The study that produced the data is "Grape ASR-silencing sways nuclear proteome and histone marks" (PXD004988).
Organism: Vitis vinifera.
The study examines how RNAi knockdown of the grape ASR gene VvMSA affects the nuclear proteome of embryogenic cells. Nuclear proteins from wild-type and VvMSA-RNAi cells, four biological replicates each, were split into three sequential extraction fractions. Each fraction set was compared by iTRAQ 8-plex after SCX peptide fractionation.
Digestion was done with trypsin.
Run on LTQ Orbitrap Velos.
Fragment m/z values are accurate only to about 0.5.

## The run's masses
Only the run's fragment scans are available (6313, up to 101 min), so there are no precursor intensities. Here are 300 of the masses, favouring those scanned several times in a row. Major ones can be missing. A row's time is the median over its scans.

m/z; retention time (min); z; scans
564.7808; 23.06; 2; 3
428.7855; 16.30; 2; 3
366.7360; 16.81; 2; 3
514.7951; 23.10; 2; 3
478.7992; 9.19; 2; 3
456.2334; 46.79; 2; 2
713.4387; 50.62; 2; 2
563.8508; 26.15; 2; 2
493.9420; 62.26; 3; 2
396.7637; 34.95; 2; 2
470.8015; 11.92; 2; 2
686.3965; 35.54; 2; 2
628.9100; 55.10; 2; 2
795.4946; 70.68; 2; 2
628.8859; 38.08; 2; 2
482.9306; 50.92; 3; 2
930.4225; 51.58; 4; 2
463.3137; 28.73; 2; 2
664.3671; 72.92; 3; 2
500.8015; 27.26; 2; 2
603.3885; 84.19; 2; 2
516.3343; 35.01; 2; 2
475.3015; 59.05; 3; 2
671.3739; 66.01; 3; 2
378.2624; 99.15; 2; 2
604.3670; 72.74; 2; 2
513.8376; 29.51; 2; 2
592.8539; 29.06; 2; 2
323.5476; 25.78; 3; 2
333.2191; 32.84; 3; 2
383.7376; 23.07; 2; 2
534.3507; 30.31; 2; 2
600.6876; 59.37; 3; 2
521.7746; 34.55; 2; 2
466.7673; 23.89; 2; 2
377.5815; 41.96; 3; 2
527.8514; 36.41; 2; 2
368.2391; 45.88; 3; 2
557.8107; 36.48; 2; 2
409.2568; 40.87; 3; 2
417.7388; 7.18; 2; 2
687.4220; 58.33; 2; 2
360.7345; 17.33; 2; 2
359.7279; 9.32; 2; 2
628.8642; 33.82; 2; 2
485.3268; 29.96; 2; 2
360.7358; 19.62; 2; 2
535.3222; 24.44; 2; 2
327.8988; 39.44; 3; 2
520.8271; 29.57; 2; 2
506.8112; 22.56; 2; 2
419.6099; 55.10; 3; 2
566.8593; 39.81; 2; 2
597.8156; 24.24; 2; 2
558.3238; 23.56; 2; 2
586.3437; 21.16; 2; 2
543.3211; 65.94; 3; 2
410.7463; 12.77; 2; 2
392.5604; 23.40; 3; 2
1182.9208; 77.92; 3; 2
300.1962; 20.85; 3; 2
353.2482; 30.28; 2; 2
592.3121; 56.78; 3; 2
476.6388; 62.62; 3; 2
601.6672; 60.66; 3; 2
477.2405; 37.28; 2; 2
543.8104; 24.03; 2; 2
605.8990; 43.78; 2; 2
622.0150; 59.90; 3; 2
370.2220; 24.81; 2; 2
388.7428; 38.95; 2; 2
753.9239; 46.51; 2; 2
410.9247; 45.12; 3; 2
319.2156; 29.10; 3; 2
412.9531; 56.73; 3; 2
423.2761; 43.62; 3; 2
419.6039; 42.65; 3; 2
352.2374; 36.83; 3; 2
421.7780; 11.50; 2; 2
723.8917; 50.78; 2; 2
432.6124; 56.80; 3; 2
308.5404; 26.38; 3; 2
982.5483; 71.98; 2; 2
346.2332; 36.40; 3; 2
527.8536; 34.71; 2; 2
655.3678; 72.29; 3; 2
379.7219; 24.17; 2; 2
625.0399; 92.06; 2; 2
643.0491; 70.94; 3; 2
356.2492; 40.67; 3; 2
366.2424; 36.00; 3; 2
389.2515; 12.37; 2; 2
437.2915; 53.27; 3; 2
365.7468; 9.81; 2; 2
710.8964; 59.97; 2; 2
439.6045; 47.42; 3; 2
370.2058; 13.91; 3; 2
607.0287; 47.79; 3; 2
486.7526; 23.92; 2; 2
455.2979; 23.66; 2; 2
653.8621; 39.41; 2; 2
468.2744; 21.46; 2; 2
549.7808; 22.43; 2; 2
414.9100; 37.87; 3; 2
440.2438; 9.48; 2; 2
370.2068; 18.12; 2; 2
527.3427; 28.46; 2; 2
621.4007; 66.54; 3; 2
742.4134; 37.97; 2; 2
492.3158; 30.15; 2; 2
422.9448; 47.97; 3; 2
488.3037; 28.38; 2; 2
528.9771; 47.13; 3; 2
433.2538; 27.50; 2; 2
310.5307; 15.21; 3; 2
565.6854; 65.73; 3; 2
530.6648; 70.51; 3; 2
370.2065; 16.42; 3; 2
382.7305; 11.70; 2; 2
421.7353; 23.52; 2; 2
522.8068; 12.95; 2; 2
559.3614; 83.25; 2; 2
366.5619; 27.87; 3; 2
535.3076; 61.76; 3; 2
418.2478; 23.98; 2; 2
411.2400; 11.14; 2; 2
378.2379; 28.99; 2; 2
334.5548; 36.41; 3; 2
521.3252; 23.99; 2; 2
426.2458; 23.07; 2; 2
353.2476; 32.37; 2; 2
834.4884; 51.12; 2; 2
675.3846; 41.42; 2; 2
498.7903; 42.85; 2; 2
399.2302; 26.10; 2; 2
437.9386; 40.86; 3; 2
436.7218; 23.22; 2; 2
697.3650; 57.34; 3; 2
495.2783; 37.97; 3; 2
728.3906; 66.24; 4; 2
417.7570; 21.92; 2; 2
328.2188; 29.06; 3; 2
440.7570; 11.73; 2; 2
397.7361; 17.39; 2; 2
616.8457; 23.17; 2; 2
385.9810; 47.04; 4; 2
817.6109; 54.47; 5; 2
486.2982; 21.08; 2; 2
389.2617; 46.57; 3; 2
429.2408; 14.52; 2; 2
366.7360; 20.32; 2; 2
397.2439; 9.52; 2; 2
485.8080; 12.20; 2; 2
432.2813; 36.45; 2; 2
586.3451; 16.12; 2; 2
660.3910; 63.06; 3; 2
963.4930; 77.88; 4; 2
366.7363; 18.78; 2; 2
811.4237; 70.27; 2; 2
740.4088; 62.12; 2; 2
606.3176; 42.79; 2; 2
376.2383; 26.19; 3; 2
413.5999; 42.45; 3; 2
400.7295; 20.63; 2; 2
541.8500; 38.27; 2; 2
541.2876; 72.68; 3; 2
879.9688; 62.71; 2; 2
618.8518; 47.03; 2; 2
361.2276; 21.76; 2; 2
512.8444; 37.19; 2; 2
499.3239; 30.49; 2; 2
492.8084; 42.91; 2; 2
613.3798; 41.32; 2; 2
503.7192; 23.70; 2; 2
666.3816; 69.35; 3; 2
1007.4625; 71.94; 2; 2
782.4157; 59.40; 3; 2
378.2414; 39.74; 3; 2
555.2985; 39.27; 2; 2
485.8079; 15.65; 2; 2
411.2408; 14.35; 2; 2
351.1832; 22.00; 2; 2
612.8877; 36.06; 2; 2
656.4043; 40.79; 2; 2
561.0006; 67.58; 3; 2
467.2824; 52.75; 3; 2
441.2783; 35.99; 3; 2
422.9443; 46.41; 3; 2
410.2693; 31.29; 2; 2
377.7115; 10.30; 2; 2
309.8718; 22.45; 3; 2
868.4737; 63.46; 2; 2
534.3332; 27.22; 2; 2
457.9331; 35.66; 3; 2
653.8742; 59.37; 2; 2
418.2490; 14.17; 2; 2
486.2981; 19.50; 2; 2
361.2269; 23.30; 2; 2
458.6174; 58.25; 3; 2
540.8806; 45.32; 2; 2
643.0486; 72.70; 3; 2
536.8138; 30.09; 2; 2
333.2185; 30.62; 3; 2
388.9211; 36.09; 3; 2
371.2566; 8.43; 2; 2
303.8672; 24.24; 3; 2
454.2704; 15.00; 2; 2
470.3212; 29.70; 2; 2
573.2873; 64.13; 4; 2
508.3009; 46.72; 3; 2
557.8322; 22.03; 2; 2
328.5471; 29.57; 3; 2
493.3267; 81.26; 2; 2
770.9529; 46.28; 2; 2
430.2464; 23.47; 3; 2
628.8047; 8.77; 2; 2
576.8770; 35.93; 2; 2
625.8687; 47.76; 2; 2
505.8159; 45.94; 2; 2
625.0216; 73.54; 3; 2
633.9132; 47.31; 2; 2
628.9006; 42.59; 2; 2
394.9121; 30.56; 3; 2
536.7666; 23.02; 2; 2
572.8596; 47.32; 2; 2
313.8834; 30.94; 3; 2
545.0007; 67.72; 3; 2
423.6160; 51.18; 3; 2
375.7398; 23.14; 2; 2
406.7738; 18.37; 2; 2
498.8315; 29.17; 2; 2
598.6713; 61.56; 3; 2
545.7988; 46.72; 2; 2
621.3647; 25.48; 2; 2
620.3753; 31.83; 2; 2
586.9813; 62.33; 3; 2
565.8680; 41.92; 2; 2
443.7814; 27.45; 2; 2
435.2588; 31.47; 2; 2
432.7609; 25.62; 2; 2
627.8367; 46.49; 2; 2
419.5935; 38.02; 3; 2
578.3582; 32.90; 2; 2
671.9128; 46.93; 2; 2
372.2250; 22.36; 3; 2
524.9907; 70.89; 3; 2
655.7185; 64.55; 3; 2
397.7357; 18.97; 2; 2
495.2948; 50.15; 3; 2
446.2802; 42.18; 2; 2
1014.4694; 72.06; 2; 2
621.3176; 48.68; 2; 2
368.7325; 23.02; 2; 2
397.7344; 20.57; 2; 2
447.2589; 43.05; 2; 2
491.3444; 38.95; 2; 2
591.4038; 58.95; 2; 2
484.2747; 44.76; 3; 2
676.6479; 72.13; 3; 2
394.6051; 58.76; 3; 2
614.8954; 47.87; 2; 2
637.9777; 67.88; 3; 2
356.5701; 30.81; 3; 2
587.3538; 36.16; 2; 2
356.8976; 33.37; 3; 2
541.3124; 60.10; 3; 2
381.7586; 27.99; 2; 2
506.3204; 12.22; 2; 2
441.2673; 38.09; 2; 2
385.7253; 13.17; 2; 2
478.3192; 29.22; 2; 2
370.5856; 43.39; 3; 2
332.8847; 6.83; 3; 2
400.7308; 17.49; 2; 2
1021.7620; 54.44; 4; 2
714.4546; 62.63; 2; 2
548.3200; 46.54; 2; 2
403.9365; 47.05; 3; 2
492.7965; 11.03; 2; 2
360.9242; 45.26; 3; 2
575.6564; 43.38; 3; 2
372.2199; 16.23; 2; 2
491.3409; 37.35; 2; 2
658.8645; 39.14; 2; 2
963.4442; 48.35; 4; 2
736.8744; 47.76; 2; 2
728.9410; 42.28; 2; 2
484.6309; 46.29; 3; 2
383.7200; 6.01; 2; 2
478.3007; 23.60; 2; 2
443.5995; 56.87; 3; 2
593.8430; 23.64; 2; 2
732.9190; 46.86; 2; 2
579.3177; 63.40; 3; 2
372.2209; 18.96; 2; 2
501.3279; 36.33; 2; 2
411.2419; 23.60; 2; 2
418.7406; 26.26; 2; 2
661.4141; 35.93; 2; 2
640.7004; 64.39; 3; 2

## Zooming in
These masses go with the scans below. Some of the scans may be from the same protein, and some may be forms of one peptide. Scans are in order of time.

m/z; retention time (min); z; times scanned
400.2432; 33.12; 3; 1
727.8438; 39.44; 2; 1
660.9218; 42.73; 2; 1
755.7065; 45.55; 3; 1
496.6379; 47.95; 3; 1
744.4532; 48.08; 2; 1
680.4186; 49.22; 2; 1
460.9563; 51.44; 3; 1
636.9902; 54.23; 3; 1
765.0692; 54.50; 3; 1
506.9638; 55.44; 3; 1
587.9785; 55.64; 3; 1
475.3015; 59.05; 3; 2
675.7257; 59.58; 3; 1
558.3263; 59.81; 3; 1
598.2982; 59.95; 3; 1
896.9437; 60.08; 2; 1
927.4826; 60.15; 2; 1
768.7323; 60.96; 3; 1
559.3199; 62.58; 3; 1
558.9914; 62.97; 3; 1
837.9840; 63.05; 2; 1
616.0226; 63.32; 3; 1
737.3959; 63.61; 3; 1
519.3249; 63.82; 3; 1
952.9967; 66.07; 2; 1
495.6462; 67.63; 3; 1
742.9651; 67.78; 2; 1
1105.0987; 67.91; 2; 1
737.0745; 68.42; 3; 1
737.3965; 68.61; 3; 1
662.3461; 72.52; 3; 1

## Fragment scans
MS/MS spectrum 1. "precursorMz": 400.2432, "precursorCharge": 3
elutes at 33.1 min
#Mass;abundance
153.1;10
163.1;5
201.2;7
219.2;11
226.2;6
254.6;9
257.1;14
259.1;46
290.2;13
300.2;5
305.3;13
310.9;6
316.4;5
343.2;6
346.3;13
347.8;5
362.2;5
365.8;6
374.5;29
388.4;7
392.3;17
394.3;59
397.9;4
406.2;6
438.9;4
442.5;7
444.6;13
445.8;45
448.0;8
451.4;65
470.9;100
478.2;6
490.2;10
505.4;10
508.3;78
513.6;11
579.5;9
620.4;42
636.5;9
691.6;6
Interpretation: no reliable match

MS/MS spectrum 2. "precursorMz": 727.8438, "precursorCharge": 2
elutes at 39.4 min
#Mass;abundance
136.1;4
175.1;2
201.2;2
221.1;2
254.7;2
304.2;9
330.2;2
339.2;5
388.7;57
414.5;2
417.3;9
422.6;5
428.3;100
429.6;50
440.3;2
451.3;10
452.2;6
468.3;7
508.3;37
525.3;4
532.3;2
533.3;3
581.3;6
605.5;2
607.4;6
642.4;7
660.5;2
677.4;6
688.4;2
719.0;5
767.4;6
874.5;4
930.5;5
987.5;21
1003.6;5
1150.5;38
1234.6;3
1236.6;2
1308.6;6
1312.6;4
Interpretation: (+304.21)-YGYGEEGYGR 90%
Fragment annotation:
* 136.1 = immonium Y
* 175.1 = y(1)
* 440.3 = a(1)
* 452.2 = y(4)
* 468.3 = b(1)
* 525.3 = b(2)
* 581.3 = y(5)
* 660.5 = a(3)
* 688.4 = b(3)
* 719.0 = precursor-H2O++
* 767.4 = y(7)
* 874.5 = b(5)
* 930.5 = y(8)
* 987.5 = y(9)
* 1003.6 = b(6)

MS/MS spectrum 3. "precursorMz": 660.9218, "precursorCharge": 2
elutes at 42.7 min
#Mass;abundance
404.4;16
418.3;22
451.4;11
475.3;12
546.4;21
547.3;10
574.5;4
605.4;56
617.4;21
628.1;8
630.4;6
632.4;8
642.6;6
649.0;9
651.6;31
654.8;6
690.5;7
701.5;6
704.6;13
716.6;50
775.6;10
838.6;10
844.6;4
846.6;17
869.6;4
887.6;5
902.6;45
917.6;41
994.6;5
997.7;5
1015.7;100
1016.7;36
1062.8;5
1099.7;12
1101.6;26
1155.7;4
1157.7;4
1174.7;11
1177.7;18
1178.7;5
Interpretation: (+304.21)-VAAAVPGK(+304.21) 99%
Fragment annotation:
* 404.4 = b(1)
* 451.4 = y(1)
* 475.3 = b(2)
* 546.4 = b(3)
* 547.3 = b(3) isotope
* 605.4 = y(3)
* 617.4 = b(4)
* 651.6 = precursor-H2O++
* 704.6 = y(4)
* 716.6 = b(5)
* 775.6 = y(5)
* 846.6 = y(6)
* 917.6 = y(7)

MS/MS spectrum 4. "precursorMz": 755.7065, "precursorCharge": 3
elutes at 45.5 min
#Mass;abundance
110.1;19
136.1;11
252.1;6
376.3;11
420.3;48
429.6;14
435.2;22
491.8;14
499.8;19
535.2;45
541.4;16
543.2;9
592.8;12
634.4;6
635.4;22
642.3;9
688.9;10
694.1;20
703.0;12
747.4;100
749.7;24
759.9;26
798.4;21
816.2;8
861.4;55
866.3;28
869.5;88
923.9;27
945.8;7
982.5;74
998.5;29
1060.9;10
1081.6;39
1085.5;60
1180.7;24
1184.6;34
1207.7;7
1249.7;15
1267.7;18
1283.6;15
Interpretation: (+304.21)-ASGDYAIVVSHNPDN(+0.98)GTSR 99%
Fragment annotation:
* 110.1 = immonium H
* 136.1 = immonium Y
* 376.3 = b(1)
* 420.3 = y(4)
* 435.2 = a(2) or b(6)++
* 499.8 = y(9)++
* 535.2 = y(5)
* 541.4 = b(8)++
* 543.2 = y(10)++
* 592.8 = y(11)++
* 634.4 = b(10)++
* 635.4 = b(4)
* 642.3 = y(12)++
* 694.1 = b(11)-H2O++
* 703.0 = b(11)++
* 747.4 = y(7)
* 749.7 = precursor-H2O+++
* 759.9 = b(12)++
* 798.4 = b(5)
* 816.2 = y(15)++
* 861.4 = y(8)
* 866.3 = b(14)++
* 869.5 = b(6)
* 923.9 = b(15)++
* 945.8 = y(18)++
* 982.5 = b(7)
* 998.5 = y(9)
* 1081.6 = b(8)
* 1085.5 = y(10)
* 1180.7 = b(9)
* 1184.6 = y(11)
* 1249.7 = b(10)-H2O
* 1267.7 = b(10)
* 1283.6 = y(12)

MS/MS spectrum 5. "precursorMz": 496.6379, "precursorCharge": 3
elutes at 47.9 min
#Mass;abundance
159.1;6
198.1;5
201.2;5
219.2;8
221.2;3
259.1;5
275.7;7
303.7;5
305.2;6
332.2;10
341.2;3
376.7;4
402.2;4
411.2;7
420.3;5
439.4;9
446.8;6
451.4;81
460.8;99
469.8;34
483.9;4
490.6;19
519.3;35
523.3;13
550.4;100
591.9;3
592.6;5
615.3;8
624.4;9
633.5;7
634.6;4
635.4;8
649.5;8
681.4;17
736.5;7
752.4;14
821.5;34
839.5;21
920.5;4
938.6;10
Interpretation: (+304.21)-FATGASVVK(+304.21) 99%
Fragment annotation:
* 275.7 = y(2)++
* 332.2 = b(4)-H2O++
* 341.2 = b(4)++
* 376.7 = b(5)++
* 411.2 = b(6)-H2O++
* 420.3 = b(6)++
* 451.4 = y(1)
* 460.8 = b(7)-H2O++
* 469.8 = b(7)++
* 490.6 = precursor-H2O+++
* 519.3 = b(8)++ or y(8)++
* 523.3 = b(2)
* 550.4 = y(2)
* 624.4 = b(3)
* 649.5 = y(3)
* 681.4 = b(4)
* 736.5 = y(4)
* 752.4 = b(5)
* 821.5 = b(6)-H2O
* 839.5 = b(6)
* 920.5 = b(7)-H2O
* 938.6 = b(7)

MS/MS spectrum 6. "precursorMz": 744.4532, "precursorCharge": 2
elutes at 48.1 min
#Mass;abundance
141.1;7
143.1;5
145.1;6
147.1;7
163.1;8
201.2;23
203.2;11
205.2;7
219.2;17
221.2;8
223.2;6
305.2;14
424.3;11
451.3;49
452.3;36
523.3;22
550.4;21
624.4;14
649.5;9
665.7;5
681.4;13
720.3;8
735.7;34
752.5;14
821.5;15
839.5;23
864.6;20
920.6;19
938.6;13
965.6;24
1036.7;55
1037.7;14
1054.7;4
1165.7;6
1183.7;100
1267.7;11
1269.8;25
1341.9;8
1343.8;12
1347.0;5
Same neutral mass as scan 5, at another charge and at about the same time. Recurring here: scan 5's b(3), b(4), b(5), b(6), b(7), y(1), y(2) and y(3).
Interpretation: (+304.21)-FATGASVVK(+304.21) 99%
Fragment annotation:
* 424.3 = a(1)
* 451.3 = y(1)
* 523.3 = b(2)
* 550.4 = y(2)
* 624.4 = b(3)
* 649.5 = y(3)
* 681.4 = b(4)
* 735.7 = precursor-H2O++
* 752.5 = b(5)
* 821.5 = b(6)-H2O
* 839.5 = b(6)
* 864.6 = y(6)
* 920.6 = b(7)-H2O
* 938.6 = b(7)
* 965.6 = y(7)
* 1036.7 = y(8)

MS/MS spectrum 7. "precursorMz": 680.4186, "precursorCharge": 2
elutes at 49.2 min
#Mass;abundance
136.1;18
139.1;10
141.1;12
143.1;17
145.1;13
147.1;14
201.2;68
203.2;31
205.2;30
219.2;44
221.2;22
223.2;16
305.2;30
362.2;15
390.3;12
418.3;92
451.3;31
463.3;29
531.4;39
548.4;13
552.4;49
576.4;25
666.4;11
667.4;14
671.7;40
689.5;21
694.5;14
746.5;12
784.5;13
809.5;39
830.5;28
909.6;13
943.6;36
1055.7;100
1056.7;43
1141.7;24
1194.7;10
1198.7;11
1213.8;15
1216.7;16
Interpretation: (+304.21)-GTILGYK(+304.21) 90%
Fragment annotation:
* 136.1 = immonium Y
* 362.2 = b(1)
* 451.3 = y(1)
* 463.3 = b(2)
* 548.4 = a(3)
* 576.4 = b(3)
* 671.7 = precursor-H2O++
* 689.5 = b(4)
* 746.5 = b(5)
* 784.5 = y(4)
* 909.6 = b(6)

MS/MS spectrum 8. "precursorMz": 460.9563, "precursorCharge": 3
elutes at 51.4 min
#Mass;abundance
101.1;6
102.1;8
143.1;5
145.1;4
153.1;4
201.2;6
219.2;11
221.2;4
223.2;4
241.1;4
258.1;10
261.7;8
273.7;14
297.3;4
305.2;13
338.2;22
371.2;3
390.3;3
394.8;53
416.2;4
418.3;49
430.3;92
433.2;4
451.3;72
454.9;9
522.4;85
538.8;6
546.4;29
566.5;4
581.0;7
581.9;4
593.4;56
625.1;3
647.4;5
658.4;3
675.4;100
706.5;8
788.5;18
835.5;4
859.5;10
Interpretation: (+304.21)-IQELAAK(+304.21) 99%
Fragment annotation:
* 261.7 = y(2)++
* 273.7 = b(2)++
* 297.3 = y(3)++
* 338.2 = b(3)++
* 390.3 = a(1)
* 394.8 = b(4)++
* 418.3 = b(1) or y(5)++
* 430.3 = b(5)++
* 433.2 = y(1)-H2O
* 451.3 = y(1)
* 454.9 = precursor-H2O+++
* 522.4 = y(2)
* 546.4 = b(2)
* 593.4 = y(3)
* 647.4 = a(3)
* 658.4 = b(3)-NH3
* 675.4 = b(3)
* 706.5 = y(4)
* 788.5 = b(4)
* 835.5 = y(5)
* 859.5 = b(5)

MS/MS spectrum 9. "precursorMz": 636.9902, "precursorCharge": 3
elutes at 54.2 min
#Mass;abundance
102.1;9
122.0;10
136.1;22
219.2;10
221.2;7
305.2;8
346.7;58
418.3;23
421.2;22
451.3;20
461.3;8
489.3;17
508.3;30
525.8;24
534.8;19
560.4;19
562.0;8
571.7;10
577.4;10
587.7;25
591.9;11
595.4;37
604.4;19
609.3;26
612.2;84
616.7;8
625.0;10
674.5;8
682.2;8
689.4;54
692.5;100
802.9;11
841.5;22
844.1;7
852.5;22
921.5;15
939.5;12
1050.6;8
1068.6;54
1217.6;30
Interpretation: (+304.21)-LAAEYSEC(+45.99)PSGK(+304.21) 99%
Fragment annotation:
* 136.1 = immonium Y
* 346.7 = y(4)++
* 418.3 = b(1)
* 421.2 = y(5)++
* 451.3 = y(1)
* 461.3 = a(2) or b(6)-H2O++
* 489.3 = b(2)
* 508.3 = y(2)
* 525.8 = b(7)-H2O++
* 534.8 = b(7)++
* 560.4 = b(3)
* 577.4 = y(3)-H2O
* 595.4 = y(3)
* 609.3 = b(8)++
* 674.5 = y(4)-H2O
* 689.4 = b(4)
* 692.5 = y(4)
* 841.5 = y(5)
* 852.5 = b(5)
* 921.5 = b(6)-H2O
* 939.5 = b(6)
* 1050.6 = b(7)-H2O
* 1068.6 = b(7)
* 1217.6 = b(8)

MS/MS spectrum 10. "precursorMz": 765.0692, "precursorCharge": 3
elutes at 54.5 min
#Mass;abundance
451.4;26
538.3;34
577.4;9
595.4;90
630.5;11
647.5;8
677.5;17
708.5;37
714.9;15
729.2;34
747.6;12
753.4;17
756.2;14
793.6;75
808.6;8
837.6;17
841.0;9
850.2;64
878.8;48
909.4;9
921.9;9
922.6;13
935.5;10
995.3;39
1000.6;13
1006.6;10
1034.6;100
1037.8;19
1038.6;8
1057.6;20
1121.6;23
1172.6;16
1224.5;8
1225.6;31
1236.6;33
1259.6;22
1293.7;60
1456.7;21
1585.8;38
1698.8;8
Interpretation: (+304.21)-GAMLGSGGVSDGYEIGSK(+304.21) 99%
Fragment annotation:
* 451.4 = y(1)
* 538.3 = y(2)
* 577.4 = y(3)-H2O
* 595.4 = y(3)
* 630.5 = y(9)++
* 647.5 = b(12)++
* 677.5 = b(4)
* 708.5 = y(4) or y(11)++
* 729.2 = b(13)++
* 793.6 = b(14)++
* 837.6 = y(5)
* 841.0 = b(15)-H2O++
* 850.2 = b(15)++
* 878.8 = b(16)++
* 921.9 = b(17)++ or y(16)-H2O++
* 935.5 = b(8)
* 1000.6 = y(6)
* 1006.6 = a(9)
* 1034.6 = b(9)
* 1057.6 = y(7)
* 1121.6 = b(10)
* 1172.6 = y(8)
* 1236.6 = b(11)
* 1259.6 = y(9)
* 1293.7 = b(12)
* 1456.7 = b(13)
* 1585.8 = b(14)
* 1698.8 = b(15)

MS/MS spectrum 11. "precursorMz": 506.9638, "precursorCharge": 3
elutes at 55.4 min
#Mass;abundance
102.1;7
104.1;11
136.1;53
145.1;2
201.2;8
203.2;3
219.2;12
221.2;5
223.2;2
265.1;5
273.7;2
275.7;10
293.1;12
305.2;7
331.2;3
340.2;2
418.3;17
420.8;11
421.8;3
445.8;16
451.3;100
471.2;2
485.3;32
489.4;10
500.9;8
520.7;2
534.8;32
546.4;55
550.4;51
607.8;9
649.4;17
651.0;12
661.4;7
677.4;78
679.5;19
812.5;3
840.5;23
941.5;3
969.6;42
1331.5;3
Interpretation: (+304.21)-LAGMYEVK(+304.21) 98%
Fragment annotation:
* 104.1 = immonium M
* 136.1 = immonium Y
* 273.7 = b(3)++
* 275.7 = y(2)++
* 340.2 = y(3)++
* 418.3 = b(1)
* 420.8 = b(5)++
* 451.3 = y(1)
* 485.3 = b(6)++
* 489.4 = b(2)
* 500.9 = precursor-H2O+++
* 534.8 = b(7)++
* 546.4 = b(3)
* 550.4 = y(2)
* 661.4 = y(3)-H2O
* 677.4 = b(4)
* 679.5 = y(3)
* 812.5 = a(5)
* 840.5 = b(5)
* 941.5 = a(6)
* 969.6 = b(6)

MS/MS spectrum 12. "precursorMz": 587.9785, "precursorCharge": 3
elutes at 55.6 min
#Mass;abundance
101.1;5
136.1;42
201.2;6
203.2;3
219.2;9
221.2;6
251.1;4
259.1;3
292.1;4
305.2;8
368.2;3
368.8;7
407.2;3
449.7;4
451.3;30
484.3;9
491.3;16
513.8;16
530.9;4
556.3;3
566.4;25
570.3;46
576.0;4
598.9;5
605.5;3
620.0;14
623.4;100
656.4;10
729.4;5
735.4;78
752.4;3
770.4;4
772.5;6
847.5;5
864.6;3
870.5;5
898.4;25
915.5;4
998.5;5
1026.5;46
Interpretation: (+304.21)-WEDYQLGDK(+304.21) 99%
Fragment annotation:
* 136.1 = immonium Y
* 368.8 = y(4)++
* 449.7 = b(4)++
* 451.3 = y(1)
* 491.3 = b(1)
* 513.8 = b(5)++
* 566.4 = y(2)
* 570.3 = b(6)++
* 598.9 = b(7)++
* 605.5 = y(3)-H2O
* 623.4 = y(3)
* 656.4 = b(8)++
* 735.4 = b(3)
* 847.5 = y(5)-NH3
* 864.6 = y(5)
* 898.4 = b(4)
* 1026.5 = b(5)

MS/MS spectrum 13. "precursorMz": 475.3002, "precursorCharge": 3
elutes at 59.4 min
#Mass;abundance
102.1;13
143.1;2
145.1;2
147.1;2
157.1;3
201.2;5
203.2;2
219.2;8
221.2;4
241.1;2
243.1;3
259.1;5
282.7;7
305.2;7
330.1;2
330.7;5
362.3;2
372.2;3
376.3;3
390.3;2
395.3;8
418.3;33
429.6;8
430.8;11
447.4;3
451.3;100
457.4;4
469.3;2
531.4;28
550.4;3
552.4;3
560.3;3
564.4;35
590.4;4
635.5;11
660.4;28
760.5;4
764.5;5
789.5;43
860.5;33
Interpretation: (+304.21)-LLEEAIK(+304.21) 30%; or (+304.21)-LIEEALK(+304.21) 30%; or (+304.21)-LLEEALK(+304.21) 30%
The sequence fits with Ile and with Leu.
Fragment annotation, assuming the first:
* 282.7 = y(2)++
* 390.3 = a(1)
* 395.3 = b(4)++
* 418.3 = b(1)
* 430.8 = b(5)++
* 447.4 = y(5)++
* 451.3 = y(1)
* 531.4 = b(2)
* 564.4 = y(2)
* 635.5 = y(3)
* 660.4 = b(3)
* 764.5 = y(4)
* 789.5 = b(4)
* 860.5 = b(5)

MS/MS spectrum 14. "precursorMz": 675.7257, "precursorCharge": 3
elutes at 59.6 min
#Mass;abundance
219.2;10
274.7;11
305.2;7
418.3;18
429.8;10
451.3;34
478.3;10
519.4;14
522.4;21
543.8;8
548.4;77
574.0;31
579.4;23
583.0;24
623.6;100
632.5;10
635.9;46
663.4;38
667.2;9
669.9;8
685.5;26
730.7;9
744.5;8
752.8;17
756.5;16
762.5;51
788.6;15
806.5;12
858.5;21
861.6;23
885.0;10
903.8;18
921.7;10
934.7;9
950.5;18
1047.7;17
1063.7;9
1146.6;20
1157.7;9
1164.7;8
Interpretation: (+304.21)-LSDSVSGLTVVDPK(+304.21) 99%
Fragment annotation:
* 274.7 = y(2)++
* 418.3 = b(1)
* 451.3 = y(1)
* 548.4 = y(2)
* 574.0 = b(9)-H2O++
* 583.0 = b(9)++
* 623.6 = b(10)-H2O++
* 632.5 = b(10)++
* 663.4 = y(3)
* 669.9 = precursor-H2O+++
* 744.5 = y(4)-H2O
* 762.5 = y(4)
* 806.5 = b(5)
* 861.6 = y(5)
* 950.5 = b(7)
* 1063.7 = b(8)
* 1146.6 = b(9)-H2O
* 1164.7 = b(9)

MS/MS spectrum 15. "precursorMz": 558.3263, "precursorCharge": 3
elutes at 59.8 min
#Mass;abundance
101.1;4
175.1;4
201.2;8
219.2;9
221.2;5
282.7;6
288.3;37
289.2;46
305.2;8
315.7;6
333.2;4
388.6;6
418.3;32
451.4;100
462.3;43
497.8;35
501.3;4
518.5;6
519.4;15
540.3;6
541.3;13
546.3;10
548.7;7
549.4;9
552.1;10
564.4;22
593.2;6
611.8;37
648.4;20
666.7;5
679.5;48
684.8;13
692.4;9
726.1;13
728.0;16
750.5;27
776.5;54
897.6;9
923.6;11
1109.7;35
Interpretation: (+304.21)-ITEQFADLK(+304.21) 99%
Fragment annotation:
* 282.7 = y(2)++
* 418.3 = b(1)
* 451.4 = y(1)
* 462.3 = b(5)++
* 497.8 = b(6)++
* 501.3 = b(2)-H2O
* 519.4 = b(2)
* 546.3 = b(7)-H2O++ or y(2)-H2O
* 564.4 = y(2)
* 611.8 = b(8)++
* 648.4 = b(3)
* 679.5 = y(3)
* 750.5 = y(4)
* 776.5 = b(4)
* 897.6 = y(5)
* 923.6 = b(5)
* 1109.7 = b(7)

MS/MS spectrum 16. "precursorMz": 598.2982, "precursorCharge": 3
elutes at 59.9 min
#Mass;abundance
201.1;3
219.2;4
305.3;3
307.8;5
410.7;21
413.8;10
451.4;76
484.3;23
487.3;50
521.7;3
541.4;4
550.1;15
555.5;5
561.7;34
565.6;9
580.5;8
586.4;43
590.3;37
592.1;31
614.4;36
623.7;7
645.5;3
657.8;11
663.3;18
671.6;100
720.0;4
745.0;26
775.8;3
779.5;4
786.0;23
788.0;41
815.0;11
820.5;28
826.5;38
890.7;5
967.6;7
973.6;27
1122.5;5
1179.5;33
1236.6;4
Interpretation: (+304.21)-N(+0.98)GSVYFC(+45.99)GYK(+304.21) 95%
Fragment annotation:
* 307.8 = y(2)++
* 410.7 = y(4)++
* 413.8 = b(5)++
* 451.4 = y(1)
* 484.3 = y(5)++
* 487.3 = b(6)++
* 561.7 = b(7)++
* 565.6 = y(6)++
* 590.3 = b(8)++
* 614.4 = y(2)
* 645.5 = b(4)-H2O
* 671.6 = y(3)
* 820.5 = y(4)
* 826.5 = b(5)
* 967.6 = y(5)
* 973.6 = b(6)
* 1122.5 = b(7)
* 1179.5 = b(8)

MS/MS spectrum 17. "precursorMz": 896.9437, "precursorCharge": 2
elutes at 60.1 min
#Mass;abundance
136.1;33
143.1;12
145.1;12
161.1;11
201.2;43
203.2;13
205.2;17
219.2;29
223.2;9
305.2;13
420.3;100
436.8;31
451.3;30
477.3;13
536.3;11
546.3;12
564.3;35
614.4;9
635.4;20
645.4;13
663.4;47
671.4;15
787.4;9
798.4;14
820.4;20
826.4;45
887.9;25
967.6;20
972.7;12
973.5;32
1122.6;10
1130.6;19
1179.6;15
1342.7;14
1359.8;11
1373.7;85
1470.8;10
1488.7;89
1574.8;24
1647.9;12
Same neutral mass as scan 16, at another charge and at about the same time. Recurring here: scan 16's b(6), b(7), b(8), y(1), y(2), y(3), y(4) and y(5).
Interpretation: (+304.21)-N(+0.98)GSVYFC(+45.99)GYK(+304.21) 99%
Fragment annotation:
* 136.1 = immonium Y
* 420.3 = b(1)
* 451.3 = y(1)
* 477.3 = b(2)
* 536.3 = a(3)
* 546.3 = b(3)-H2O
* 564.3 = b(3)
* 614.4 = y(2)
* 635.4 = a(4)
* 645.4 = b(4)-H2O
* 663.4 = b(4)
* 671.4 = y(3)
* 798.4 = a(5)
* 820.4 = y(4)
* 826.4 = b(5)
* 887.9 = precursor-H2O++
* 967.6 = y(5)
* 973.5 = b(6)
* 1122.6 = b(7)
* 1130.6 = y(6)
* 1179.6 = b(8)
* 1342.7 = b(9)
* 1373.7 = y(9)

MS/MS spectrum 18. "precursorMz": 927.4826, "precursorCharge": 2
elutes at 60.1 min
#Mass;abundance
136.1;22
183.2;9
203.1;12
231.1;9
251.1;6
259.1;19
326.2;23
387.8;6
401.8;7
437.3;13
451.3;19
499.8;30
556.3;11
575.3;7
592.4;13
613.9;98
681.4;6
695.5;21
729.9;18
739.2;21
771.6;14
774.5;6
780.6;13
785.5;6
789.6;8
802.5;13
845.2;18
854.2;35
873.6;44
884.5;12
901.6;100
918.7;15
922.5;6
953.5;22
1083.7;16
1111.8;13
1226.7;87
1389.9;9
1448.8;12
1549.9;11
Interpretation: (+304.21)-MRPLVPIDYSTEE 99%
Fragment annotation:
* 136.1 = immonium Y
* 259.1 = y(2)-H2O
* 499.8 = b(6)++
* 556.3 = b(7)++
* 575.3 = b(2)-NH3
* 592.4 = b(2)
* 613.9 = b(8)++
* 695.5 = b(9)++
* 739.2 = b(10)++
* 774.5 = a(4)
* 780.6 = b(11)-H2O++
* 785.5 = b(4)-NH3
* 789.6 = b(11)++
* 802.5 = b(4)
* 854.2 = b(12)++
* 873.6 = a(5)
* 884.5 = b(5)-NH3
* 901.6 = b(5)
* 918.7 = precursor-H2O++
* 953.5 = y(8)
* 1083.7 = a(7)
* 1111.8 = b(7)
* 1226.7 = b(8)
* 1389.9 = b(9)
* 1448.8 = a(10)
* 1549.9 = a(11)

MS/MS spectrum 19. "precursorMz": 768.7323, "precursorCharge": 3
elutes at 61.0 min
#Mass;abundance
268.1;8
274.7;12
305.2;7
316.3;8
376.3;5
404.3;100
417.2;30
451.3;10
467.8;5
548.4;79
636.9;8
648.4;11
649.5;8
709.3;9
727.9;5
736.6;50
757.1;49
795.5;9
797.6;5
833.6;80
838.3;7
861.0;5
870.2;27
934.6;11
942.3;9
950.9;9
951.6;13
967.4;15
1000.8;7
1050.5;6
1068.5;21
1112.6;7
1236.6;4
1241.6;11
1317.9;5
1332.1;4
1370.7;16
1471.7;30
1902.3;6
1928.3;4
Interpretation: (+304.21)-VPFFSDDEETPSTPK(+304.21) 99%
Fragment annotation:
* 274.7 = y(2)++
* 376.3 = a(1)
* 404.3 = b(1)
* 417.2 = y(5)++
* 451.3 = y(1)
* 467.8 = y(6)++
* 548.4 = y(2)
* 648.4 = b(3)
* 736.6 = y(4) or b(10)++
* 795.5 = b(4)
* 833.6 = y(5)
* 870.2 = b(13)-H2O++
* 934.6 = y(6)
* 942.3 = y(14)-H2O++
* 950.9 = y(14)++
* 1112.6 = b(7)
* 1241.6 = b(8)
* 1370.7 = b(9)
* 1471.7 = b(10)

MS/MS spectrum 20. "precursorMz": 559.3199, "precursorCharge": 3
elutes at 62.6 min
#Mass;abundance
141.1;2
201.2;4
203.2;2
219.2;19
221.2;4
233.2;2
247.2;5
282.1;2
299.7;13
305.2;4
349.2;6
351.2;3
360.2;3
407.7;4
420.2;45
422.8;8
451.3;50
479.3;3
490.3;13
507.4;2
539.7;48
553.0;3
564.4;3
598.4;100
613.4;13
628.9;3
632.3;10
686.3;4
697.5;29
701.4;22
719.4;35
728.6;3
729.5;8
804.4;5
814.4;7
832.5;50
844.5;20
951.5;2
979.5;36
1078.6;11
Interpretation: (+304.21)-DPN(+0.98)SIFVFK(+304.21) 95%
Fragment annotation:
* 299.7 = y(2)++
* 349.2 = y(3)++
* 351.2 = b(4)-H2O++
* 360.2 = b(4)++
* 407.7 = b(5)-H2O++
* 420.2 = b(1)
* 422.8 = y(4)++
* 451.3 = y(1)
* 479.3 = y(5)++
* 490.3 = b(6)++
* 539.7 = b(7)++
* 598.4 = y(2)
* 613.4 = b(8)++
* 628.9 = y(8)++
* 632.3 = b(3)
* 697.5 = y(3)
* 701.4 = b(4)-H2O
* 719.4 = b(4)
* 814.4 = b(5)-H2O
* 832.5 = b(5)
* 844.5 = y(4)
* 979.5 = b(6)
* 1078.6 = b(7)

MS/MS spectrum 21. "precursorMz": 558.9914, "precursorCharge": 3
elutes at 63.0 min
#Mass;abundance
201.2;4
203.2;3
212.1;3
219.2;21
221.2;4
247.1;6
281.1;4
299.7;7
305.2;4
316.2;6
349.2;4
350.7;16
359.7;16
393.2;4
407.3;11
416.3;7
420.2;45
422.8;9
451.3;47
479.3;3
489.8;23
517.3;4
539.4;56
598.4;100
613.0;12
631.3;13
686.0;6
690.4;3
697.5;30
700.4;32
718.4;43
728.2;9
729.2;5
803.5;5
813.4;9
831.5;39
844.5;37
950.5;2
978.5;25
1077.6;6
Compared with scan 20, this peptide measures about 0.99 Da lighter. Recurring here: scan 20's y(1), y(2), y(2)++, y(3), y(3)++, y(4), y(4)++ and y(5)++.
Interpretation: (+304.21)-DPNSIFVFK(+304.21) 99%
Fragment annotation:
* 299.7 = y(2)++
* 316.2 = b(3)++
* 349.2 = y(3)++
* 350.7 = b(4)-H2O++
* 359.7 = b(4)++
* 407.3 = b(5)-H2O++
* 416.3 = b(5)++
* 420.2 = b(1)
* 422.8 = y(4)++
* 451.3 = y(1)
* 479.3 = y(5)++
* 489.8 = b(6)++
* 517.3 = b(2)
* 539.4 = b(7)++
* 598.4 = y(2)
* 613.0 = b(8)++
* 631.3 = b(3)
* 697.5 = y(3)
* 700.4 = b(4)-H2O
* 718.4 = b(4)
* 813.4 = b(5)-H2O
* 831.5 = b(5)
* 844.5 = y(4)
* 978.5 = b(6)
* 1077.6 = b(7)

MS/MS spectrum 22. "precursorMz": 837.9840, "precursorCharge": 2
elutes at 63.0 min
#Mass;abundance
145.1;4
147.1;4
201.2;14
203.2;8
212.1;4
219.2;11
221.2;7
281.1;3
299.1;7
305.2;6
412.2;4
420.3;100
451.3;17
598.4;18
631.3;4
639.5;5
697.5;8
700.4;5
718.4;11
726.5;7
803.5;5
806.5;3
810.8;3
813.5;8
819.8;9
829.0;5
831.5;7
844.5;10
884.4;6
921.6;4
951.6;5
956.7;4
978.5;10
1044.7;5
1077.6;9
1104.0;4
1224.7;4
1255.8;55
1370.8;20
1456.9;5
Same neutral mass as scan 21, at another charge and at about the same time. Shared peaks include that scan's b(4), b(5), b(6), b(7), y(1), y(2), y(3) and y(4).
Interpretation: (+304.21)-DPNSIFVFK(+304.21) 99%
Fragment annotation:
* 420.3 = b(1)
* 451.3 = y(1)
* 598.4 = y(2)
* 631.3 = b(3)
* 697.5 = y(3)
* 700.4 = b(4)-H2O
* 718.4 = b(4)
* 803.5 = a(5)
* 813.5 = b(5)-H2O
* 829.0 = precursor-H2O++
* 831.5 = b(5)
* 844.5 = y(4)
* 978.5 = b(6)
* 1044.7 = y(6)
* 1077.6 = b(7)
* 1224.7 = b(8)
* 1255.8 = y(8)

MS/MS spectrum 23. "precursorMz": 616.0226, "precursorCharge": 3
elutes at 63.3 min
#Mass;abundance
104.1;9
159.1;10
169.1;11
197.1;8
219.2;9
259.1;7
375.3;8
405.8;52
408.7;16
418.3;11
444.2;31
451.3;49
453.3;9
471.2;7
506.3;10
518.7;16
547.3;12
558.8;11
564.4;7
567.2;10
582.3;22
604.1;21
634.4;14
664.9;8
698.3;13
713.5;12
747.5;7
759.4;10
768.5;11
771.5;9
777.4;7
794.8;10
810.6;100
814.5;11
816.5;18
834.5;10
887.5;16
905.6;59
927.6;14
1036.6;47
Interpretation: (+304.21)-LESISAMPVYK(+304.21) 99%
Fragment annotation:
* 104.1 = immonium M
* 405.8 = y(4)++
* 408.7 = b(5)-H2O++
* 418.3 = b(1)
* 444.2 = b(6)-H2O++
* 451.3 = y(1)
* 453.3 = b(6)++
* 471.2 = y(5)++
* 518.7 = b(7)++
* 547.3 = b(2)
* 567.2 = b(8)++
* 634.4 = b(3)
* 698.3 = b(10)++
* 713.5 = y(3)
* 747.5 = b(4)
* 810.6 = y(4)
* 816.5 = b(5)-H2O
* 834.5 = b(5)
* 887.5 = b(6)-H2O
* 905.6 = b(6)
* 1036.6 = b(7)

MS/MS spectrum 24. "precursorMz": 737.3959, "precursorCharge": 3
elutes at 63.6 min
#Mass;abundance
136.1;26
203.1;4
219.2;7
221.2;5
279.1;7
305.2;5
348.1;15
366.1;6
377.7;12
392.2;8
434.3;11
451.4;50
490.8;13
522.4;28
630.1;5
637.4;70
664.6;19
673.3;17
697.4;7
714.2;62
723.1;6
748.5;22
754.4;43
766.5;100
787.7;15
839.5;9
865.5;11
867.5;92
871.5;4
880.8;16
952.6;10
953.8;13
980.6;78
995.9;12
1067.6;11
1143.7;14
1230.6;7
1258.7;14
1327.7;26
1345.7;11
Interpretation: (+304.21)-STGFGLIYDSVEN(+0.98)AK(+304.21) 99%
Fragment annotation:
* 136.1 = immonium Y
* 377.7 = b(5)++
* 392.2 = b(1)
* 434.3 = y(1)-NH3 or b(6)++
* 451.4 = y(1)
* 490.8 = b(7)++
* 522.4 = y(2)
* 630.1 = b(9)++
* 637.4 = y(3)
* 664.6 = b(10)-H2O++
* 673.3 = b(10)++
* 697.4 = b(4)
* 714.2 = b(11)-H2O++
* 723.1 = b(11)++
* 748.5 = y(4)-H2O or y(11)-H2O++
* 754.4 = b(5)
* 766.5 = y(4)
* 787.7 = b(12)++
* 839.5 = a(6)
* 865.5 = y(5)
* 867.5 = b(6)
* 871.5 = b(14)-H2O++
* 880.8 = b(14)++
* 952.6 = y(6)
* 980.6 = b(7)
* 1067.6 = y(7)
* 1143.7 = b(8)
* 1230.6 = y(8)
* 1258.7 = b(9)
* 1327.7 = b(10)-H2O
* 1345.7 = b(10)

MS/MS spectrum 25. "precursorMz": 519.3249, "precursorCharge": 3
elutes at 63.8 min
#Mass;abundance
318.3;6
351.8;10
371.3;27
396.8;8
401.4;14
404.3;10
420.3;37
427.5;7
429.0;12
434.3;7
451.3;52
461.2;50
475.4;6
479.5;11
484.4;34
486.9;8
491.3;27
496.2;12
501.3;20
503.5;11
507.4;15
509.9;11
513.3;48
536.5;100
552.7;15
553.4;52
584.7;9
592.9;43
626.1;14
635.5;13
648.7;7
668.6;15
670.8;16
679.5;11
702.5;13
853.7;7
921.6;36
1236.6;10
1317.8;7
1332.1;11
Interpretation: (+304.21)-ANLVVGNVLPVR selected as M+1 70%
Fragment annotation:
* 351.8 = b(4)++
* 371.3 = y(3)
* 401.4 = b(5)++
* 427.5 = y(8)++
* 484.4 = y(4)
* 486.9 = b(7)++
* 513.3 = precursor-H2O+++
* 536.5 = b(8)++
* 592.9 = b(9)++
* 702.5 = b(4)
* 853.7 = y(8)

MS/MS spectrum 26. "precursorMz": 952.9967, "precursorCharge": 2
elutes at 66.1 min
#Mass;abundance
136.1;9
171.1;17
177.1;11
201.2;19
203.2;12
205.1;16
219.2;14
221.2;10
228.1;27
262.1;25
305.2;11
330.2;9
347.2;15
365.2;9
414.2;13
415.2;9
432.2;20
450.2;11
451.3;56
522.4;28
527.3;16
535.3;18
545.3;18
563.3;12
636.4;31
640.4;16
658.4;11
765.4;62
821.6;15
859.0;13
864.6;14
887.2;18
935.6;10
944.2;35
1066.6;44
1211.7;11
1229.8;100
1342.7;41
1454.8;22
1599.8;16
Interpretation: STGFGLIYDSVENAK(+304.21) 99%
Fragment annotation:
* 136.1 = immonium Y
* 171.1 = b(2)-H2O
* 228.1 = b(3)-H2O
* 365.2 = a(4)
* 432.2 = b(5)-H2O
* 450.2 = b(5)
* 451.3 = y(1)
* 522.4 = y(2)
* 535.3 = a(6)
* 545.3 = b(6)-H2O
* 563.3 = b(6)
* 636.4 = y(3)
* 658.4 = b(7)-H2O
* 765.4 = y(4)
* 859.0 = y(13)++
* 864.6 = y(5)
* 944.2 = precursor-H2O++
* 1066.6 = y(7)
* 1211.7 = y(8)-H2O
* 1229.8 = y(8)
* 1342.7 = y(9)
* 1454.8 = b(14)

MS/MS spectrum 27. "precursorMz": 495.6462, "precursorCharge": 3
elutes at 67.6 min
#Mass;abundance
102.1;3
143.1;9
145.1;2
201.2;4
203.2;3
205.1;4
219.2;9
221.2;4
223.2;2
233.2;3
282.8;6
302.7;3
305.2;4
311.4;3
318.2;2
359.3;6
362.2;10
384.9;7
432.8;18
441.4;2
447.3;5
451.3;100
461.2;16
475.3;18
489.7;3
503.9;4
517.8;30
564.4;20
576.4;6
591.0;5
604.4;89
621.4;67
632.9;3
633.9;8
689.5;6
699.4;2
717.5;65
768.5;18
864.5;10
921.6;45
Interpretation: (+304.21)-GLELFGIK(+304.21) 99%
Fragment annotation:
* 282.8 = y(2)++
* 311.4 = y(3)++
* 359.3 = b(4)++
* 362.2 = b(1)
* 384.9 = y(4)++
* 432.8 = b(5)++
* 447.3 = a(2)
* 451.3 = y(1)
* 461.2 = b(6)++
* 475.3 = b(2)
* 489.7 = precursor-H2O+++
* 517.8 = b(7)++
* 564.4 = y(2)
* 576.4 = a(3)
* 604.4 = b(3)
* 621.4 = y(3)
* 699.4 = b(4)-H2O
* 717.5 = b(4)
* 768.5 = y(4)
* 864.5 = b(5)
* 921.6 = b(6)

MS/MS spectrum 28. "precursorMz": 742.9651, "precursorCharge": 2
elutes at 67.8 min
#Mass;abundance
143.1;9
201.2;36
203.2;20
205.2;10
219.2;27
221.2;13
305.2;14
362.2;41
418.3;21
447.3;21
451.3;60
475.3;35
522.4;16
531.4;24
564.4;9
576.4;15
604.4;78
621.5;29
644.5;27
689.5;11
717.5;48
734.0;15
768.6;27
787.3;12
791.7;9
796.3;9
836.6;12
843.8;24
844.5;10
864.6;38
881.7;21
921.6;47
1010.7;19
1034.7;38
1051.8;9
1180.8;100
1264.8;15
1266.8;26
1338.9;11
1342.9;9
The same neutral mass as scan 27, at another charge and at about the same time. Shared peaks include scan 27's b(3), b(4), b(5), b(6), y(1), y(2), y(3) and y(4).
Interpretation: (+304.21)-GLELFGIK(+304.21) 99%
Fragment annotation:
* 362.2 = b(1)
* 447.3 = a(2)
* 451.3 = y(1)
* 475.3 = b(2)
* 564.4 = y(2)
* 576.4 = a(3)
* 604.4 = b(3)
* 621.5 = y(3)
* 689.5 = a(4)
* 717.5 = b(4)
* 734.0 = precursor-H2O++
* 768.6 = y(4)
* 836.6 = a(5)
* 864.6 = b(5)
* 881.7 = y(5)
* 921.6 = b(6)
* 1010.7 = y(6)
* 1034.7 = b(7)

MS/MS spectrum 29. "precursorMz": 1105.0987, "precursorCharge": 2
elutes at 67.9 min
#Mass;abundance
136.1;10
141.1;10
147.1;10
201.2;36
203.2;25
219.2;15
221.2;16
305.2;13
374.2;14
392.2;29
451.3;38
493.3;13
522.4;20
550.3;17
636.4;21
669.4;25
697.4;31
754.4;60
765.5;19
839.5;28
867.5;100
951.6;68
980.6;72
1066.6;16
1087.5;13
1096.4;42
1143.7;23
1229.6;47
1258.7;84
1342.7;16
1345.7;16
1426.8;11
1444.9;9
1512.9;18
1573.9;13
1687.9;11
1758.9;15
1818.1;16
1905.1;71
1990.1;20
Compared with scan 26, this peptide measures about 304.20 Da heavier. Recurring here: that scan's y(1), y(3), y(4), y(7), y(8) and y(9). Shifted by that mass: that scan's b(5) to 754.4, b(6) to 867.5, b(14) to 1758.9.
Interpretation: (+304.21)-STGFGLIYDSVENAK(+304.21) 99%
Fragment annotation:
* 136.1 = immonium Y
* 392.2 = b(1)
* 451.3 = y(1)
* 493.3 = b(2)
* 522.4 = y(2) or a(3)
* 550.3 = b(3)
* 636.4 = y(3)
* 669.4 = a(4)
* 697.4 = b(4)
* 754.4 = b(5)
* 765.5 = y(4)
* 839.5 = a(6)
* 867.5 = b(6)
* 951.6 = y(6)
* 980.6 = b(7)
* 1066.6 = y(7)
* 1096.4 = precursor-H2O++
* 1143.7 = b(8)
* 1229.6 = y(8)
* 1258.7 = b(9)
* 1342.7 = y(9)
* 1345.7 = b(10)
* 1426.8 = b(11)-H2O
* 1444.9 = b(11)
* 1512.9 = y(11)
* 1573.9 = b(12)
* 1687.9 = b(13)
* 1758.9 = b(14)
* 1818.1 = y(14)

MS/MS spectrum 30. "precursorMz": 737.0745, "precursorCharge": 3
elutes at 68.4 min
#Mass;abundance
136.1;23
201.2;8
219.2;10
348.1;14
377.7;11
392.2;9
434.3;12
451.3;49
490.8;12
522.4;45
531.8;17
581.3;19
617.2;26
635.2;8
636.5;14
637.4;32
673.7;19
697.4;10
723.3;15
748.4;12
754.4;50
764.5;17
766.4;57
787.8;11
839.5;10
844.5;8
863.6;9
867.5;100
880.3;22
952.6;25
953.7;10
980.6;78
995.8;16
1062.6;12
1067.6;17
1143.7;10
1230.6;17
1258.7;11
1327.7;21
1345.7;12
The same neutral mass as scan 29, at another charge. The peaks in common include scan 29's b(5), b(6), b(7), b(8), b(9), b(10), y(1) and y(3).
Interpretation: (+304.21)-STGFGLIYDSVENAK(+304.21) 90%
Fragment annotation:
* 136.1 = immonium Y
* 377.7 = b(5)++
* 392.2 = b(1)
* 434.3 = y(1)-NH3 or b(6)++
* 451.3 = y(1)
* 490.8 = b(7)++
* 522.4 = y(2)
* 636.5 = y(3)
* 673.7 = b(10)++
* 697.4 = b(4)
* 723.3 = b(11)++
* 754.4 = b(5)
* 787.8 = b(12)++
* 839.5 = a(6)
* 844.5 = b(13)++
* 867.5 = b(6)
* 880.3 = b(14)++
* 980.6 = b(7)
* 1143.7 = b(8)
* 1258.7 = b(9)
* 1327.7 = b(10)-H2O
* 1345.7 = b(10)

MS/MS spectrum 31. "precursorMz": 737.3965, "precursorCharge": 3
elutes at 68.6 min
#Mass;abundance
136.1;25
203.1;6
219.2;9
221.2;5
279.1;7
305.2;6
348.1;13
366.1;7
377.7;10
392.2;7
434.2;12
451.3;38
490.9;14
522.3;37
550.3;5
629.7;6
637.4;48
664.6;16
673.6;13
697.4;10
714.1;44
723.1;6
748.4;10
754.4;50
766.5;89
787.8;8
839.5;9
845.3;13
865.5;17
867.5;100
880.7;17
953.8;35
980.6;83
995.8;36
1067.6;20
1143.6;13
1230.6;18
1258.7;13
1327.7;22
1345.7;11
The same precursor as scan 24, but 5 min later. Shared peaks include scan 24's b(14)++, y(1), y(2), y(3), y(4), y(5), y(7) and y(8).
Interpretation: (+304.21)-STGFGLIYDSVEN(+0.98)AK(+304.21) 99%
Fragment annotation:
* 136.1 = immonium Y
* 377.7 = b(5)++
* 392.2 = b(1)
* 434.2 = y(1)-NH3 or b(6)++
* 451.3 = y(1)
* 490.9 = b(7)++
* 522.3 = y(2)
* 550.3 = b(3)
* 629.7 = b(9)++
* 637.4 = y(3)
* 664.6 = b(10)-H2O++
* 673.6 = b(10)++
* 697.4 = b(4)
* 714.1 = b(11)-H2O++
* 723.1 = b(11)++
* 748.4 = y(4)-H2O or y(11)-H2O++
* 754.4 = b(5)
* 766.5 = y(4)
* 787.8 = b(12)++
* 839.5 = a(6)
* 845.3 = b(13)++
* 865.5 = y(5)
* 867.5 = b(6)
* 880.7 = b(14)++
* 980.6 = b(7)
* 1067.6 = y(7)
* 1143.6 = b(8)
* 1230.6 = y(8)
* 1258.7 = b(9)
* 1327.7 = b(10)-H2O
* 1345.7 = b(10)

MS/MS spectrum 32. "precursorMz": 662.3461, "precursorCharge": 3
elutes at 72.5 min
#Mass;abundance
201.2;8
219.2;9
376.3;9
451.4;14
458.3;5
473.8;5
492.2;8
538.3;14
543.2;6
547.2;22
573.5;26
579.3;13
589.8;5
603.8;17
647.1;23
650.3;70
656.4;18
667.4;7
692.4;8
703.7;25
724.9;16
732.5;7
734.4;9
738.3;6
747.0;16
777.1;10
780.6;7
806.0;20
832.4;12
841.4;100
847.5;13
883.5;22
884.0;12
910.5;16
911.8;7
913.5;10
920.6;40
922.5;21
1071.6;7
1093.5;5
Interpretation: (+304.21)-GADGEIVQAFLSSTER selected as M+1 85%
Fragment annotation:
* 473.8 = b(7)++
* 492.2 = y(4)
* 573.5 = b(9)++
* 579.3 = y(5)
* 647.1 = b(10)++
* 656.4 = precursor-H2O+++
* 692.4 = y(6)
* 703.7 = b(11)++
* 734.4 = b(5)
* 747.0 = b(12)++
* 841.4 = b(14)++
* 847.5 = b(6)
* 910.5 = y(8)

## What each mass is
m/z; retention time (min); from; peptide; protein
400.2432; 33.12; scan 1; not assigned; -
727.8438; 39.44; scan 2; (+304.21)-YGYGEEGYGR; Pro-resilin (A0A438D4W3)
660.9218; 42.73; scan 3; (+304.21)-VAAAVPGK(+304.21); DnaJ-like subfamily C member 2 (F6HF72)
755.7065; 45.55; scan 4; (+304.21)-ASGDYAIVVSHNPDN(+0.98)GTSR; Ribosomal protein L2 C-terminal domain-containing protein (A0ABY9BTK6)
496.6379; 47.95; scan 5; (+304.21)-FATGASVVK(+304.21); tma22
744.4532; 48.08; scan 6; (+304.21)-FATGASVVK(+304.21); tma22
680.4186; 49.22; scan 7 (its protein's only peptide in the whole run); (+304.21)-GTILGYK(+304.21); 60S ribosomal protein L35a-3 (F6HNM2) (rests on one peptide)
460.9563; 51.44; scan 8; (+304.21)-IQELAAK(+304.21); Peptidase S59 domain-containing protein (A0ABY9BH93)
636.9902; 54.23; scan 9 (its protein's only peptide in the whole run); (+304.21)-LAAEYSEC(+45.99)PSGK(+304.21); Peptidyl-prolyl cis-trans isomerase (A0ABY9DP12) (rests on one peptide)
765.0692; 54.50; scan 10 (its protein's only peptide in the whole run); (+304.21)-GAMLGSGGVSDGYEIGSK(+304.21); RRM domain-containing protein (A0ABY9BV68) (rests on one peptide)
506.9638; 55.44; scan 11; (+304.21)-LAGMYEVK(+304.21); 40S ribosomal protein S24 (A0ABY9C7K0)
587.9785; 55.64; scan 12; (+304.21)-WEDYQLGDK(+304.21); Peptidase S59 domain-containing protein (A0ABY9BH93)
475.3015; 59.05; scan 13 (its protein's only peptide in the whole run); (+304.21)-LLEEAIK(+304.21) (I or L uncertain); Uncharacterized protein (A5BX40) (rests on one peptide)
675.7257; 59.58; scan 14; (+304.21)-LSDSVSGLTVVDPK(+304.21); Ubiquitin-like domain-containing protein (A0ABY9CXL9)
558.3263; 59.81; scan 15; (+304.21)-ITEQFADLK(+304.21); Ubiquitin-like domain-containing protein (A0ABY9CXL9)
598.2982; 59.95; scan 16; (+304.21)-N(+0.98)GSVYFC(+45.99)GYK(+304.21); C2H2-type domain-containing protein (A0ABY9CF95)
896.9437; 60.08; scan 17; (+304.21)-N(+0.98)GSVYFC(+45.99)GYK(+304.21); C2H2-type domain-containing protein (A0ABY9CF95)
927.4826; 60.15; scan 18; (+304.21)-MRPLVPIDYSTEE; RRM domain-containing protein (A0A438JNI7)
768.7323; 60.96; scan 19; (+304.21)-VPFFSDDEETPSTPK(+304.21); Peptidase S59 domain-containing protein (A0ABY9BH93)
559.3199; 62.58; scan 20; (+304.21)-DPN(+0.98)SIFVFK(+304.21); 40S ribosomal protein S24 (A0ABY9C7K0)
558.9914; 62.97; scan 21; (+304.21)-DPNSIFVFK(+304.21); 40S ribosomal protein S24 (A0ABY9C7K0)
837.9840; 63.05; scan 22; (+304.21)-DPNSIFVFK(+304.21); 40S ribosomal protein S24 (A0ABY9C7K0)
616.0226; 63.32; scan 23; (+304.21)-LESISAMPVYK(+304.21); Peptidase S59 domain-containing protein (A0ABY9BH93)
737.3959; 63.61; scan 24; (+304.21)-STGFGLIYDSVEN(+0.98)AK(+304.21); 40S ribosomal protein S24 (A0ABY9C7K0)
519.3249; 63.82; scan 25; (+304.21)-ANLVVGNVLPVR selected as M+1 (uncertain); a variant or close relative of Ribosomal protein L2 C-terminal domain-containing protein (A0ABY9BTK6), if the peptide is right
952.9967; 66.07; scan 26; STGFGLIYDSVENAK(+304.21); 40S ribosomal protein S24 (A0ABY9C7K0)
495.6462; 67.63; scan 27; (+304.21)-GLELFGIK(+304.21); tma22
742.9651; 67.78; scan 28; (+304.21)-GLELFGIK(+304.21); tma22
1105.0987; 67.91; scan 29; (+304.21)-STGFGLIYDSVENAK(+304.21); 40S ribosomal protein S24 (A0ABY9C7K0)
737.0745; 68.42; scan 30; (+304.21)-STGFGLIYDSVENAK(+304.21); 40S ribosomal protein S24 (A0ABY9C7K0)
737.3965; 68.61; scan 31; (+304.21)-STGFGLIYDSVEN(+0.98)AK(+304.21); 40S ribosomal protein S24 (A0ABY9C7K0)
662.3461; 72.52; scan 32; (+304.21)-GADGEIVQAFLSSTER selected as M+1; PTM/DIR17-like Tudor domain-containing protein (A0A438DBK1)

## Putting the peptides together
- Scans 5, 6, 27 and 28: 2 peptides of Translation machinery-associated protein 22 (tma22, A0A438J8U2). These scans cover residues 157-164 and 176-184 of its 581 residues.
- Scans 8, 12, 19 and 23: 4 peptides of Peptidase S59 domain-containing protein (VitviT2T_001939, A0ABY9BH93). These scans cover residues 361-371, 380-388, 742-756 and 893-899 of its 1047 residues.
- Scans 11, 20, 21, 22, 24, 26, 29, 30 and 31: 3 peptides of 40S ribosomal protein S24 (VitviT2T_009306, A0ABY9C7K0). These scans cover residues 145-161 and 171-185 of its 237 residues.
- Scans 14 and 15: 2 peptides of Ubiquitin-like domain-containing protein (VitviT2T_017738, A0ABY9CXL9). These scans cover residues 231-239 and 332-345 of its 1023 residues.